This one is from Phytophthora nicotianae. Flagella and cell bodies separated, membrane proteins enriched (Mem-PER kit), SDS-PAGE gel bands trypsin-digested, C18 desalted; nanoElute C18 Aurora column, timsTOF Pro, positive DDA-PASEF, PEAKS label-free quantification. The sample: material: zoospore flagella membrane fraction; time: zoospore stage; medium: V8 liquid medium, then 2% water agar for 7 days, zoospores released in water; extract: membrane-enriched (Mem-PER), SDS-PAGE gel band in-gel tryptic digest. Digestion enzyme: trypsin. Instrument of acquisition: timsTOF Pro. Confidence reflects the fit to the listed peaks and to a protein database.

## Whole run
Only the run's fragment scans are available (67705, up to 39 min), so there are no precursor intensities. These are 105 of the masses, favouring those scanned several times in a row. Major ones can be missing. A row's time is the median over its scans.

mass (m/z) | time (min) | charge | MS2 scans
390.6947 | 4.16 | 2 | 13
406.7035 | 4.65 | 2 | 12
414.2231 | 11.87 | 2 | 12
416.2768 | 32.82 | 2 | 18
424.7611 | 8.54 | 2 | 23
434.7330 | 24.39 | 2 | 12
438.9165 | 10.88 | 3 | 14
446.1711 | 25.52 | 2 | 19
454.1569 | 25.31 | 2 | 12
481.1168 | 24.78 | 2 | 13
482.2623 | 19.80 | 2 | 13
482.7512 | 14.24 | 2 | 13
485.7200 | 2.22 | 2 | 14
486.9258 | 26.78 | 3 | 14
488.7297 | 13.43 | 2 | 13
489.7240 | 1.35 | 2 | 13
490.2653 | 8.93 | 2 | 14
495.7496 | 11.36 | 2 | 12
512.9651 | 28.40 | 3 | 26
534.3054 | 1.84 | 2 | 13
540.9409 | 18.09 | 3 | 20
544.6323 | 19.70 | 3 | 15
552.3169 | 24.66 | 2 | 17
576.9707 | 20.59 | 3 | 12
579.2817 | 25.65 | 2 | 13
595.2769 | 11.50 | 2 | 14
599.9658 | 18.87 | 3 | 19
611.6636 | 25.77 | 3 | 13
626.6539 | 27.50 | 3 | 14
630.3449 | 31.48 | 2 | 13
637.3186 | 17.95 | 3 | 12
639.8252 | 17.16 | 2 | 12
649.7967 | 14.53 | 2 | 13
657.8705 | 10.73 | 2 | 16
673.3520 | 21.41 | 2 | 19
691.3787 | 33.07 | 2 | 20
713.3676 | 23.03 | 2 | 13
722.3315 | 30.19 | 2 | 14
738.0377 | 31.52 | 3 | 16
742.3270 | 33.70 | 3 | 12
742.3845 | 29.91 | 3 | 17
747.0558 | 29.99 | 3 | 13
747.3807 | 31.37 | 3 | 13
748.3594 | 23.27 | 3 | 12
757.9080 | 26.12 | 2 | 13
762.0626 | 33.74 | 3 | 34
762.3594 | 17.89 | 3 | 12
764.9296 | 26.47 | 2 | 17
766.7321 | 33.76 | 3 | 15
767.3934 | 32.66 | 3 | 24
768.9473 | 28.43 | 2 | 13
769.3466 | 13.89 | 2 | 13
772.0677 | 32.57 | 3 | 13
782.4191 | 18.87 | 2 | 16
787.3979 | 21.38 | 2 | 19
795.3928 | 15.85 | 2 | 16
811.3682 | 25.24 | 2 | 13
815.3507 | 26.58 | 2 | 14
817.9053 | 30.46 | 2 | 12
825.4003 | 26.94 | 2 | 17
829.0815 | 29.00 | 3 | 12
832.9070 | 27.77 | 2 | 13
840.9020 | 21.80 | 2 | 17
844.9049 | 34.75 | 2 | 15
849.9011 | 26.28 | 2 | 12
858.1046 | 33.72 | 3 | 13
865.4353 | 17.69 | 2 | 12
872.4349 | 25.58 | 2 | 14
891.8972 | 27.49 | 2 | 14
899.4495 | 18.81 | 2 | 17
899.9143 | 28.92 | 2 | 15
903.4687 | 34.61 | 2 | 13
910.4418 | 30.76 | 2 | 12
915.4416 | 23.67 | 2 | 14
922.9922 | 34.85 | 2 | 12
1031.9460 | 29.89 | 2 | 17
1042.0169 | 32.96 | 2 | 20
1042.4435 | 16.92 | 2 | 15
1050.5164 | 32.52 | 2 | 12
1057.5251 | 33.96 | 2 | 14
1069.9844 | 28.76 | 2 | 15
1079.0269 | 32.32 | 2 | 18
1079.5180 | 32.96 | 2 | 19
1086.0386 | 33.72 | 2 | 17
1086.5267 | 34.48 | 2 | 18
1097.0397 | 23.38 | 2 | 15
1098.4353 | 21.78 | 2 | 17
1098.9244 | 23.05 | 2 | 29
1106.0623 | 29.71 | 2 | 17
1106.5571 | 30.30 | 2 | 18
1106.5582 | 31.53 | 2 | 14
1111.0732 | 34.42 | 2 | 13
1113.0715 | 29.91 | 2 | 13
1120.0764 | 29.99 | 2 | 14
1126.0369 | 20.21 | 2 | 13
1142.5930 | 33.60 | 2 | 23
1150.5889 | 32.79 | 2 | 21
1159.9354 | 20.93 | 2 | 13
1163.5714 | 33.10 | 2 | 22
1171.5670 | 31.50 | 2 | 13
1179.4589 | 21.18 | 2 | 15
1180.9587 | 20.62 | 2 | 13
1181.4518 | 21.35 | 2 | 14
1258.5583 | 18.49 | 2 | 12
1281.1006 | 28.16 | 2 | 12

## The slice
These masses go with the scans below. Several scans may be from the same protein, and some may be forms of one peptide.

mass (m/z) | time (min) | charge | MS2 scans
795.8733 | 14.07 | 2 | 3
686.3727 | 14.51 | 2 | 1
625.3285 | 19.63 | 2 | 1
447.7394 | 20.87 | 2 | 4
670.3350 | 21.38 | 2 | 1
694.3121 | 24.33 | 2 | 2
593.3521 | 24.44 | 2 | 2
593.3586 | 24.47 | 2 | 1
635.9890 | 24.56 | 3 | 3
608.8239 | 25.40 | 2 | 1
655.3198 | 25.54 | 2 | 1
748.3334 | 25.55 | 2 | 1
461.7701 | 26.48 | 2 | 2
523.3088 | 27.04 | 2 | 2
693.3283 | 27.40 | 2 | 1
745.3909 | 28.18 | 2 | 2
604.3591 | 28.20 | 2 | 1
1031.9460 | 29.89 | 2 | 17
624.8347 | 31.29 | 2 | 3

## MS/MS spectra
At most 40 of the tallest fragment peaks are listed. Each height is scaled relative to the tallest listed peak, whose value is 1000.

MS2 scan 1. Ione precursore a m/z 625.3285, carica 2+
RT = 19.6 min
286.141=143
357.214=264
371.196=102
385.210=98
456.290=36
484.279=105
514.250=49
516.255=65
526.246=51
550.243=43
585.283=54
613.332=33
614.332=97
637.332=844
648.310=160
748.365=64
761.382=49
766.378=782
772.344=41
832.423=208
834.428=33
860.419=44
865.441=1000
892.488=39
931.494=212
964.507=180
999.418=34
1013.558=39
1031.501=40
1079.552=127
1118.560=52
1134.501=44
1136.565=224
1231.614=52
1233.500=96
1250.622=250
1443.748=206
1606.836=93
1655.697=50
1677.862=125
Interpretation: IGDVVEPYTTR
Probability correct: 99%
Peak assignments: b(3)+ at 286.141 | a(4)+ at 357.214 | internal GDVV at 371.196 | b(4)+ at 385.210 | b(5)+ at 484.279 | y(5)+ at 637.332 | y(6)-H2O+ at 748.365 | y(6)+ at 766.378 | y(7)+ at 865.441 | y(8)+ at 964.507 | y(9)+ at 1079.552 | y(10)-H2O+ at 1118.560 | y(10)+ at 1136.565

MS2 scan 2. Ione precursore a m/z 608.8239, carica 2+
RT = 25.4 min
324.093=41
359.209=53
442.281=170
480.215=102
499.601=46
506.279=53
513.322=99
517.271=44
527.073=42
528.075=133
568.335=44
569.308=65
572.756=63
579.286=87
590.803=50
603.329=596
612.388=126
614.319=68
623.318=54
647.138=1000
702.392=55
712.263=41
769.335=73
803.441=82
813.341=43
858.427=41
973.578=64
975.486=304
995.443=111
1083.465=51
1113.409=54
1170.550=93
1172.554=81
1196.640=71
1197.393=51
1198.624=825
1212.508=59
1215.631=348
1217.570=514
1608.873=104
Interpretation: QLGDTVPFPSR
Probability correct: 99%
Peak assignments: y(3)+ at 359.209 | y(4)+ at 506.279 | y(5)+ at 603.329 | b(6)+ at 614.319 | y(6)+ at 702.392 | y(7)+ at 803.441 | b(8)+ at 858.427 | y(9)+ at 975.486

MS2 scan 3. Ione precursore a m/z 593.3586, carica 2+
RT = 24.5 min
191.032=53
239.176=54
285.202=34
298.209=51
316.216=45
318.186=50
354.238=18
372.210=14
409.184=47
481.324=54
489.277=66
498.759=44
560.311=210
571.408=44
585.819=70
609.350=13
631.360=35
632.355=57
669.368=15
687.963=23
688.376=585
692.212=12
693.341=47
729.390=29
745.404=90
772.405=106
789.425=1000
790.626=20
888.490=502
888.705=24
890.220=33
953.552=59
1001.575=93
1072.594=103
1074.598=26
Interpretation: IAIVTGAASGLGR
Probability correct: 99%
Peak assignments: b(3)+ at 298.209 | y(5)+ at 489.277 | y(6)+ at 560.311 | y(7)+ at 631.360 | y(8)+ at 688.376 | y(9)-NH3+ at 772.405 | y(9)+ at 789.425 | y(10)+ at 888.490 | y(11)+ at 1001.575 | y(12)+ at 1072.594

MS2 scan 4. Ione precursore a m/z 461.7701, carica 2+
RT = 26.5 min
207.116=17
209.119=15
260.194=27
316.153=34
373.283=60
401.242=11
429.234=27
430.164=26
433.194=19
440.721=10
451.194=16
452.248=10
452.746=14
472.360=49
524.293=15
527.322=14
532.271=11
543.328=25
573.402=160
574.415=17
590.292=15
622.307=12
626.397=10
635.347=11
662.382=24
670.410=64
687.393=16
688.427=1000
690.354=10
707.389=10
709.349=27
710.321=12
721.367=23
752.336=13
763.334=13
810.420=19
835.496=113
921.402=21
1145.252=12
Interpretation: SFDTVLIK
Probability correct: 99%
Peak assignments: a(2)+ at 207.116 | internal DTV at 316.153 | y(3)+ at 373.283 | internal DTVL at 429.234 | y(5)+ at 573.402 | y(6)-H2O+ at 670.410 | y(6)+ at 688.427 | y(7)+ at 835.496

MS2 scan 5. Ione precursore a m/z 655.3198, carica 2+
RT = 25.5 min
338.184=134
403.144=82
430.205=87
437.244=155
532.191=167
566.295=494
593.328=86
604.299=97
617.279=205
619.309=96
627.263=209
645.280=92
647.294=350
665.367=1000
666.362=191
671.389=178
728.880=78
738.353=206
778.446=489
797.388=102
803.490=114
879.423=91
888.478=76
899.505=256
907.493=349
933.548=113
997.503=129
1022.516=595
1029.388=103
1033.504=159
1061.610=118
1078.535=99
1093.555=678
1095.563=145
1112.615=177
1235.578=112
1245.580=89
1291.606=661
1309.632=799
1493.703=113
Interpretation: SEADEIVEVYR
Probability correct: 99%
Peak assignments: y(2)+ at 338.184 | b(4)+ at 403.144 | b(5)+ at 532.191 | y(4)+ at 566.295 | a(6)+ at 617.279 | b(6)-H2O+ at 627.263 | b(6)+ at 645.280 | y(5)+ at 665.367 | y(6)+ at 778.446 | y(7)+ at 907.493 | y(8)+ at 1022.516 | y(9)+ at 1093.555 | prec+ at 1309.632

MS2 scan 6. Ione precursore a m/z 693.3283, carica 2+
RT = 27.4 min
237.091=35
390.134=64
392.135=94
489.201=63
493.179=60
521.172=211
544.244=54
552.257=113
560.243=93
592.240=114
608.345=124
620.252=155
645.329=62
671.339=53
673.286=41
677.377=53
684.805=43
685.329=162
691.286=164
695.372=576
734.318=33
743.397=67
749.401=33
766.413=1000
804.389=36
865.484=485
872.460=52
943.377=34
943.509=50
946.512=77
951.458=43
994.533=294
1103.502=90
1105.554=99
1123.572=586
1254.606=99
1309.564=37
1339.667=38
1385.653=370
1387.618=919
Interpretation: MMEEVASSGGFLK
Probability correct: 99%
Peak assignments: internal MEE at 390.134 | b(3)+ at 392.135 | a(4)+ at 493.179 | b(4)+ at 521.172 | y(6)+ at 608.345 | b(5)+ at 620.252 | b(6)-H2O+ at 673.286 | y(7)-H2O+ at 677.377 | prec-NH3++ at 684.805 | b(6)+ at 691.286 | y(7)+ at 695.372 | y(8)-NH3+ at 749.401 | y(8)+ at 766.413 | y(9)+ at 865.484 | y(10)+ at 994.533 | y(11)-H2O+ at 1105.554 | y(11)+ at 1123.572 | y(12)+ at 1254.606 | prec+ at 1385.653

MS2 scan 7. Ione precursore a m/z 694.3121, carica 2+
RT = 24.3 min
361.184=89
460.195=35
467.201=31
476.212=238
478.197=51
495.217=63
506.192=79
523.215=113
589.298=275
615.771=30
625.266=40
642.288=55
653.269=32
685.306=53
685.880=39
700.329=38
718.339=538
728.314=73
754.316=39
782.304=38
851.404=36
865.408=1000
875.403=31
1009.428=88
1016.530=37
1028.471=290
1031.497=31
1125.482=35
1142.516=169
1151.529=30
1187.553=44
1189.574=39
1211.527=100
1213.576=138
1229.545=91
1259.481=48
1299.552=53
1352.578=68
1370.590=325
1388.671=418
Interpretation: ASSNYFELDADR
Probability correct: 99%
Peak assignments: y(3)+ at 361.184 | y(4)+ at 476.212 | b(5)-NH3+ at 506.192 | b(5)+ at 523.215 | y(5)+ at 589.298 | prec-H2O++ at 685.306 | y(6)-H2O+ at 700.329 | y(6)+ at 718.339 | b(7)-NH3+ at 782.304 | y(7)+ at 865.408 | b(9)-H2O+ at 1009.428 | y(8)+ at 1028.471 | y(9)-NH3+ at 1125.482 | y(9)+ at 1142.516 | y(10)-H2O+ at 1211.527 | y(10)+ at 1229.545 | y(11)-NH3+ at 1299.552

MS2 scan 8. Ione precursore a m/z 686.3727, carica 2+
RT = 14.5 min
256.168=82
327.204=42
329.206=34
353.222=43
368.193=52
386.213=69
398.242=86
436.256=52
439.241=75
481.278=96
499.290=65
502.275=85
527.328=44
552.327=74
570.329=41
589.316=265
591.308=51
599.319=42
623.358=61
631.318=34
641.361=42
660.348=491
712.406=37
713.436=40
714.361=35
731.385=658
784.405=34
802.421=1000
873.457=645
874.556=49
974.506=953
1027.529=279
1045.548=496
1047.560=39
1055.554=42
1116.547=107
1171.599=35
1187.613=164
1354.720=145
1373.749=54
Interpretation: AIAAATAAAASANAAR
Probability correct: 99%
Peak assignments: b(3)+ at 256.168 | b(4)+ at 327.204 | b(5)+ at 398.242 | b(6)-H2O+ at 481.278 | b(6)+ at 499.290 | y(5)+ at 502.275 | b(7)+ at 570.329 | y(6)+ at 589.316 | b(8)-H2O+ at 623.358 | b(8)+ at 641.361 | y(7)+ at 660.348 | b(9)+ at 712.406 | y(8)-NH3+ at 714.361 | y(8)+ at 731.385 | y(9)-H2O+ at 784.405 | y(9)+ at 802.421 | y(10)+ at 873.457 | y(11)+ at 974.506 | y(12)-H2O+ at 1027.529 | y(12)+ at 1045.548 | b(13)+ at 1055.554 | y(14)+ at 1187.613

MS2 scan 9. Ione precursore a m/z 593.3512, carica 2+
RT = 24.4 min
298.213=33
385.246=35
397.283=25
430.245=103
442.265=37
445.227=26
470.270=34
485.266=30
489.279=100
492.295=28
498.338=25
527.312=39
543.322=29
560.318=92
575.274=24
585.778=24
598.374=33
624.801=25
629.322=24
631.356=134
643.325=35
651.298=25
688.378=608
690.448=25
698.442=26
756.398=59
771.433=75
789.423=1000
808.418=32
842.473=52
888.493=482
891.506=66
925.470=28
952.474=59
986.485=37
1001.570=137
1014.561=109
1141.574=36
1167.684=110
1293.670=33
The same precursor as scan 3 and at about the same time. The peaks in common include scan 3's b(3)+, y(5)+, y(6)+, y(7)+, y(8)+, y(9)+, y(10)+ and y(11)+.
Interpretation: IAIVTGAASGLGR
Probability correct: 99%
Peak assignments: b(3)+ at 298.213 | internal AIVT at 385.246 | b(4)+ at 397.283 | y(5)+ at 489.279 | y(11)-H2O++ at 492.295 | b(5)+ at 498.338 | y(6)+ at 560.318 | y(7)+ at 631.356 | y(8)+ at 688.378 | y(9)+ at 789.423 | y(10)+ at 888.493 | y(11)+ at 1001.570

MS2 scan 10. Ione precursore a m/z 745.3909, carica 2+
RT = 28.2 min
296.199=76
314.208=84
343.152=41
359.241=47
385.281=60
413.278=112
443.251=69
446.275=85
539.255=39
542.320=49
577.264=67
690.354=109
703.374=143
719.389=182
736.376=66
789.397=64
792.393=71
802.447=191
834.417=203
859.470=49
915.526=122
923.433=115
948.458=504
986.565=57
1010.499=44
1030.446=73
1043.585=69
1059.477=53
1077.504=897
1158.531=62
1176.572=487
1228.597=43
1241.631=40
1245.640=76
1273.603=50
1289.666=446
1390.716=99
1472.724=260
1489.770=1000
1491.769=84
Interpretation: VTLVENDC[+57.0215]LSAIR
Probability correct: 99%
Peak assignments: b(3)-H2O+ at 296.199 | b(3)+ at 314.208 | y(3)+ at 359.241 | a(4)+ at 385.281 | b(4)+ at 413.278 | internal TLVE at 443.251 | y(4)+ at 446.275 | y(9)++ at 539.255 | b(5)+ at 542.320 | y(6)+ at 719.389 | y(7)+ at 834.417 | y(8)+ at 948.458 | y(9)+ at 1077.504 | y(10)+ at 1176.572 | y(11)+ at 1289.666 | y(12)+ at 1390.716 | prec+ at 1489.770

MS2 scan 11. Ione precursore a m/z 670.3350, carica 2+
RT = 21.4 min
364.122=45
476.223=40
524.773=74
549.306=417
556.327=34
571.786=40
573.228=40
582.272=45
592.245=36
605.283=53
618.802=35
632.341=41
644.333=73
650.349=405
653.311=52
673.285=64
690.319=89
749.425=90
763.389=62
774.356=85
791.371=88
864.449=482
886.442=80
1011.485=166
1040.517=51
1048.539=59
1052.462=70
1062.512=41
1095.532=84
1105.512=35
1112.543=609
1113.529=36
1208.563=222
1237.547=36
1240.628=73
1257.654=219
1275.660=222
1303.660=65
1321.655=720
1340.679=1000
Interpretation: LNTM[+15.9949]DVTPASFK
Probability correct: 99%
Peak assignments: internal TM[+15.9949]D at 364.122 | b(4)+ at 476.223 | y(5)+ at 549.306 | b(5)-H2O+ at 573.228 | y(11)-NH3++ at 605.283 | y(6)-H2O+ at 632.341 | y(6)+ at 650.349 | b(6)-NH3+ at 673.285 | b(6)+ at 690.319 | y(7)+ at 749.425 | b(7)+ at 791.371 | y(8)+ at 864.449 | y(9)+ at 1011.485 | y(10)-CH4SO+ at 1048.539 | y(10)-NH3+ at 1095.532 | y(10)+ at 1112.543 | y(11)-H2O+ at 1208.563

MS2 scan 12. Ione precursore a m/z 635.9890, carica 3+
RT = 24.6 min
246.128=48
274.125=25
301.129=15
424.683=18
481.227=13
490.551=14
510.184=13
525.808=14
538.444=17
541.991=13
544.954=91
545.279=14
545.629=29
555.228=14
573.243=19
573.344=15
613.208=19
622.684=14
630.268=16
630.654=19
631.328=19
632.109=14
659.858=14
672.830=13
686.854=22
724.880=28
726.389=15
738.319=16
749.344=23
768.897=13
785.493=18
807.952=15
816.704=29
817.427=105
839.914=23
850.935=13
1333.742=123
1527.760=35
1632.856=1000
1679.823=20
Interpretation: C[+57.0215]LPSDPADQHLVQLANK
Probability correct: 90%
Peak assignments: a(2)+ at 246.128 | b(2)+ at 274.125 | y(9)++ at 525.808 | y(15)+++ at 544.954 | b(5)-H2O+ at 555.228 | b(5)+ at 573.243 | y(5)+ at 573.344 | y(13)++ at 724.880 | y(7)+ at 785.493 | y(12)+ at 1333.742 | y(15)+ at 1632.856

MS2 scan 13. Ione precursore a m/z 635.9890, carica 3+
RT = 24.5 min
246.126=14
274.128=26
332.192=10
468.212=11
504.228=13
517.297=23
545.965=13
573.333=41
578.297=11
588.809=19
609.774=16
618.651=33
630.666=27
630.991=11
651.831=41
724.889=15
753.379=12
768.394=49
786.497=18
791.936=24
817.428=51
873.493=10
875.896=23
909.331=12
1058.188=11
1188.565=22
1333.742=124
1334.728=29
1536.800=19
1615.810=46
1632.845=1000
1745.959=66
The same precursor as scan 12 and at about the same time. The peaks in common include scan 12's y(5)+, y(12)+, y(13)++ and y(15)+.
Interpretation: C[+57.0215]LPSDPADQHLVQLANK
Probability correct: 90%
Peak assignments: a(2)+ at 246.126 | y(3)+ at 332.192 | internal PSDPA at 468.212 | y(9)-NH3++ at 517.297 | y(5)+ at 573.333 | y(13)++ at 724.889 | y(14)++ at 768.394 | y(12)+ at 1333.742 | y(15)-NH3+ at 1615.810 | y(15)+ at 1632.845

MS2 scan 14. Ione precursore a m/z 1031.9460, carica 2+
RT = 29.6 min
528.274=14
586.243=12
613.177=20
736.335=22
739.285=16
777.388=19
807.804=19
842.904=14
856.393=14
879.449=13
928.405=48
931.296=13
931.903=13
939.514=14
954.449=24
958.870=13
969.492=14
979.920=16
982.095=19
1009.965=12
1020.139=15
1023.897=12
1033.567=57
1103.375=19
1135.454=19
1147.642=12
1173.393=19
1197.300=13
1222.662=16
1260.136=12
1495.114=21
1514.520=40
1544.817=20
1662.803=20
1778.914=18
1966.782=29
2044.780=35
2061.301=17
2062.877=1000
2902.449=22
Interpretation: GAAQDDEAAVDYC[+57.0215]C[+57.0215]EFLK via the M+1 peak
Probability correct: 60%
Peak assignments: b(10)+ at 928.405 | y(16)-NH3++ at 958.870

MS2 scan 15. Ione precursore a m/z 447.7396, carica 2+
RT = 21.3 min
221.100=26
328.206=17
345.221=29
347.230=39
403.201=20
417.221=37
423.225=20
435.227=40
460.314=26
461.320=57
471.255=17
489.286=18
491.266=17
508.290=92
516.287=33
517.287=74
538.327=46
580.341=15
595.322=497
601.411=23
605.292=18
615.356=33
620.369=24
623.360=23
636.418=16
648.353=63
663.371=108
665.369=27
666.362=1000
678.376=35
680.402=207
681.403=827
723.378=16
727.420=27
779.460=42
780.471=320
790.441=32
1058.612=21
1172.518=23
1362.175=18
Interpretation: DLASYGIR
Probability correct: 85%
Peak assignments: y(3)+ at 345.221 | internal LASY at 435.227 | y(4)-NH3+ at 491.266 | y(4)+ at 508.290 | y(5)+ at 595.322 | y(6)-H2O+ at 648.353 | y(6)+ at 666.362

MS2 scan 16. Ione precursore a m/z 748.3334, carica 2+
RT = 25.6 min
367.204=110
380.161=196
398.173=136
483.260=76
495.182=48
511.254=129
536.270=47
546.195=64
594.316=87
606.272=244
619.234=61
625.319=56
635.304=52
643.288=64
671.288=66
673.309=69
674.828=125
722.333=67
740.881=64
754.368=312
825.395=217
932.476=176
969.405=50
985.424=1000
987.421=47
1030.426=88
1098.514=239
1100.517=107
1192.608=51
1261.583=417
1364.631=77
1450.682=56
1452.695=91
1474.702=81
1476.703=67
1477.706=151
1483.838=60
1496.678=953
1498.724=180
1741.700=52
Interpretation: FSYIC[+57.0215]AC[+57.0215]QVYGK
Probability correct: 90%
Peak assignments: y(3)+ at 367.204 | b(3)-H2O+ at 380.161 | b(3)+ at 398.173 | a(4)+ at 483.260 | b(4)+ at 511.254 | y(5)+ at 594.316 | b(5)+ at 671.288 | y(6)+ at 754.368 | y(7)+ at 825.395 | y(8)+ at 985.424 | b(8)+ at 1030.426 | y(9)+ at 1098.514 | y(10)+ at 1261.583

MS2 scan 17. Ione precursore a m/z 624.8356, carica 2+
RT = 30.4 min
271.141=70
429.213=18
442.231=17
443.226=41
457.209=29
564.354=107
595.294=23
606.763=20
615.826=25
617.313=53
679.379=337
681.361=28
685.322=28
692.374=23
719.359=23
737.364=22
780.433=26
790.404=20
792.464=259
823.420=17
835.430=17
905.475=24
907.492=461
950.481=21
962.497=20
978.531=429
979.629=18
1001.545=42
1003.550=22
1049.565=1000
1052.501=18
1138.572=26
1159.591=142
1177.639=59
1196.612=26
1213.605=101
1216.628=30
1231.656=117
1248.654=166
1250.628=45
Interpretation: AQAADIDYLLR
Probability correct: 99%
Peak assignments: b(3)+ at 271.141 | a(5)+ at 429.213 | b(5)+ at 457.209 | y(4)+ at 564.354 | prec-H2O++ at 615.826 | y(5)+ at 679.379 | b(7)+ at 685.322 | y(6)+ at 792.464 | y(7)+ at 907.492 | y(8)+ at 978.531 | y(9)+ at 1049.565 | y(10)+ at 1177.639

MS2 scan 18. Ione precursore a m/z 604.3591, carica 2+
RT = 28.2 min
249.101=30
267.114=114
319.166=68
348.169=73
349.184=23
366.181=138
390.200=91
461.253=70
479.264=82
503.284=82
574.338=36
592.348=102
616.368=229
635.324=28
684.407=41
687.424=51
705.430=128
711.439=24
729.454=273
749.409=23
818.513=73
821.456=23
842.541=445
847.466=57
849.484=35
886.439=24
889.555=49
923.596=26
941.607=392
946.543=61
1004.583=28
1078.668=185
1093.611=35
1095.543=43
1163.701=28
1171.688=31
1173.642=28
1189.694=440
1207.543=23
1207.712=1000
Interpretation: EHVLLLLAN[+0.9840]GK
Probability correct: 98%
Peak assignments: b(2)-H2O+ at 249.101 | y(3)+ at 319.166 | b(3)-H2O+ at 348.169 | b(3)+ at 366.181 | y(4)+ at 390.200 | b(4)-H2O+ at 461.253 | b(4)+ at 479.264 | y(5)+ at 503.284 | b(5)-H2O+ at 574.338 | b(5)+ at 592.348 | y(6)+ at 616.368 | b(6)-H2O+ at 687.424 | b(6)+ at 705.430 | y(7)+ at 729.454 | b(7)+ at 818.513 | y(8)+ at 842.541 | b(8)+ at 889.555 | y(9)+ at 941.607 | b(9)+ at 1004.583 | y(10)+ at 1078.668 | prec+ at 1207.712

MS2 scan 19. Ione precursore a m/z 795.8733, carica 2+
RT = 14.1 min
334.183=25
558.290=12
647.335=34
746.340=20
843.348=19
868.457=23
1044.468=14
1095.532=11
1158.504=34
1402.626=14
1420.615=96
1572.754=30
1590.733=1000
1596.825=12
Interpretation: VAYVDTVEHEDGEK
Probability correct: 90%
Peak assignments: y(13)++ at 746.340 | y(7)+ at 843.348 | y(10)+ at 1158.504 | y(12)-H2O+ at 1402.626 | y(12)+ at 1420.615 | prec+ at 1590.733

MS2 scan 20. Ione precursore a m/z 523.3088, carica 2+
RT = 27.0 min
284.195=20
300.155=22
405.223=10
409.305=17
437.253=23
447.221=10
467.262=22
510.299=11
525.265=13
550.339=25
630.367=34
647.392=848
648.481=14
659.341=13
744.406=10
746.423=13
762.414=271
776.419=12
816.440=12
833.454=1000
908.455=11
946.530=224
Interpretation: VLADPLYVR
Probability correct: 99%
Peak assignments: b(3)+ at 284.195 | internal LAD at 300.155 | y(3)+ at 437.253 | y(4)+ at 550.339 | y(5)-NH3+ at 630.367 | y(5)+ at 647.392 | y(6)-H2O+ at 744.406 | y(6)+ at 762.414 | y(7)-NH3+ at 816.440 | y(7)+ at 833.454 | y(8)+ at 946.530

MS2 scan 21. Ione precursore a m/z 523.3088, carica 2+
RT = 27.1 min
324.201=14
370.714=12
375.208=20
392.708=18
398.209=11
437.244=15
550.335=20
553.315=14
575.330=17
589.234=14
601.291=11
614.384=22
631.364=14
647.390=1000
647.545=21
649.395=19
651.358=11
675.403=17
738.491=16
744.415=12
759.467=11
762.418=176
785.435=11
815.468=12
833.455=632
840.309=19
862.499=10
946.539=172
The same precursor as scan 20 and at about the same time. The peaks in common include that scan's y(4)+, y(5)+, y(6)+, y(7)+ and y(8)+.
Interpretation: VLADPLYVR
Probability correct: 99%
Peak assignments: y(5)++ at 324.201 | y(4)+ at 550.335 | y(5)+ at 647.390 | y(6)+ at 762.418 | y(7)+ at 833.455 | y(8)+ at 946.539

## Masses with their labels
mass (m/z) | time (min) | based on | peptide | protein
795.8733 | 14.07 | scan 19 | VAYVDTVEHEDGEK | 1,3-beta-glucan synthase (W2LSR4)
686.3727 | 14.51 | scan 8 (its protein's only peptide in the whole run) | AIAAATAAAASANAAR | Phosphatidylinositol 4-phosphate 5-kinase 9 (A0A0W8DKE6) (rests on one peptide)
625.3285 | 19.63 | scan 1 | IGDVVEPYTTR | 1,3-beta-glucan synthase (W2LSR4)
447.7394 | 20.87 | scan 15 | DLASYGIR | 3-hydroxyacyl-CoA dehydrogenase type-2 (W2H2V5)
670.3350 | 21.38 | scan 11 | LNTM[+15.9949]DVTPASFK | 1,3-beta-glucan synthase (W2LSR4)
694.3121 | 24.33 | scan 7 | ASSNYFELDADR | 1,3-beta-glucan synthase (W2LSR4)
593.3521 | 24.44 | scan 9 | IAIVTGAASGLGR | 3-hydroxyacyl-CoA dehydrogenase type-2 (W2H2V5)
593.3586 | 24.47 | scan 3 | IAIVTGAASGLGR | 3-hydroxyacyl-CoA dehydrogenase type-2 (W2H2V5)
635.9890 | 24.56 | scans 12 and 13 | C[+57.0215]LPSDPADQHLVQLANK | 1,3-beta-glucan synthase (W2LSR4)
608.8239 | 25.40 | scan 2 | QLGDTVPFPSR | 3-hydroxyacyl-CoA dehydrogenase type-2 (W2H2V5)
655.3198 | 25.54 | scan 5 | SEADEIVEVYR | 1,3-beta-glucan synthase (W2LSR4)
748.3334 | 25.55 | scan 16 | FSYIC[+57.0215]AC[+57.0215]QVYGK | 1,3-beta-glucan synthase (W2LSR4)
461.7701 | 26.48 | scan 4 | SFDTVLIK | 1,3-beta-glucan synthase (W2LSR4)
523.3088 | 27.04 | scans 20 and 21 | VLADPLYVR | 1,3-beta-glucan synthase (W2LSR4)
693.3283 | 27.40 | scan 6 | MMEEVASSGGFLK | 1,3-beta-glucan synthase (W2LSR4)
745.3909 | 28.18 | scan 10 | VTLVENDC[+57.0215]LSAIR | 1,3-beta-glucan synthase (W2LSR4)
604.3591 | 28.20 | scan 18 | EHVLLLLAN[+0.9840]GK | 1,3-beta-glucan synthase (W2LSR4)
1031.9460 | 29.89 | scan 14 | GAAQDDEAAVDYC[+57.0215]C[+57.0215]EFLK via the M+1 peak (uncertain) | 1,3-beta-glucan synthase (W2LSR4), if the peptide is right
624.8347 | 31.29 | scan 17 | AQAADIDYLLR | 1,3-beta-glucan synthase (W2LSR4)

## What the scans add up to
- Scans 1, 4, 5, 6, 7, 10, 11, 12, 13, 16, 17, 18, 19, 20 and 21: 13 peptides of 1,3-beta-glucan synthase (L917_03499, W2LSR4). These scans cover residues 18-29, 44-55, 88-98, 101-117, 316-326, 680-692, 719-731, 1014-1025, 1032-1042, 1049-1081 and 1178-1186 of its 2228 residues. Scan 14 may belong here too.
- Scans 2, 3, 9 and 15: 3 peptides of 3-hydroxyacyl-CoA dehydrogenase type-2 (AM587_10017113, W2H2V5). These scans cover residues 7-19, 179-186 and 210-220 of its 256 residues.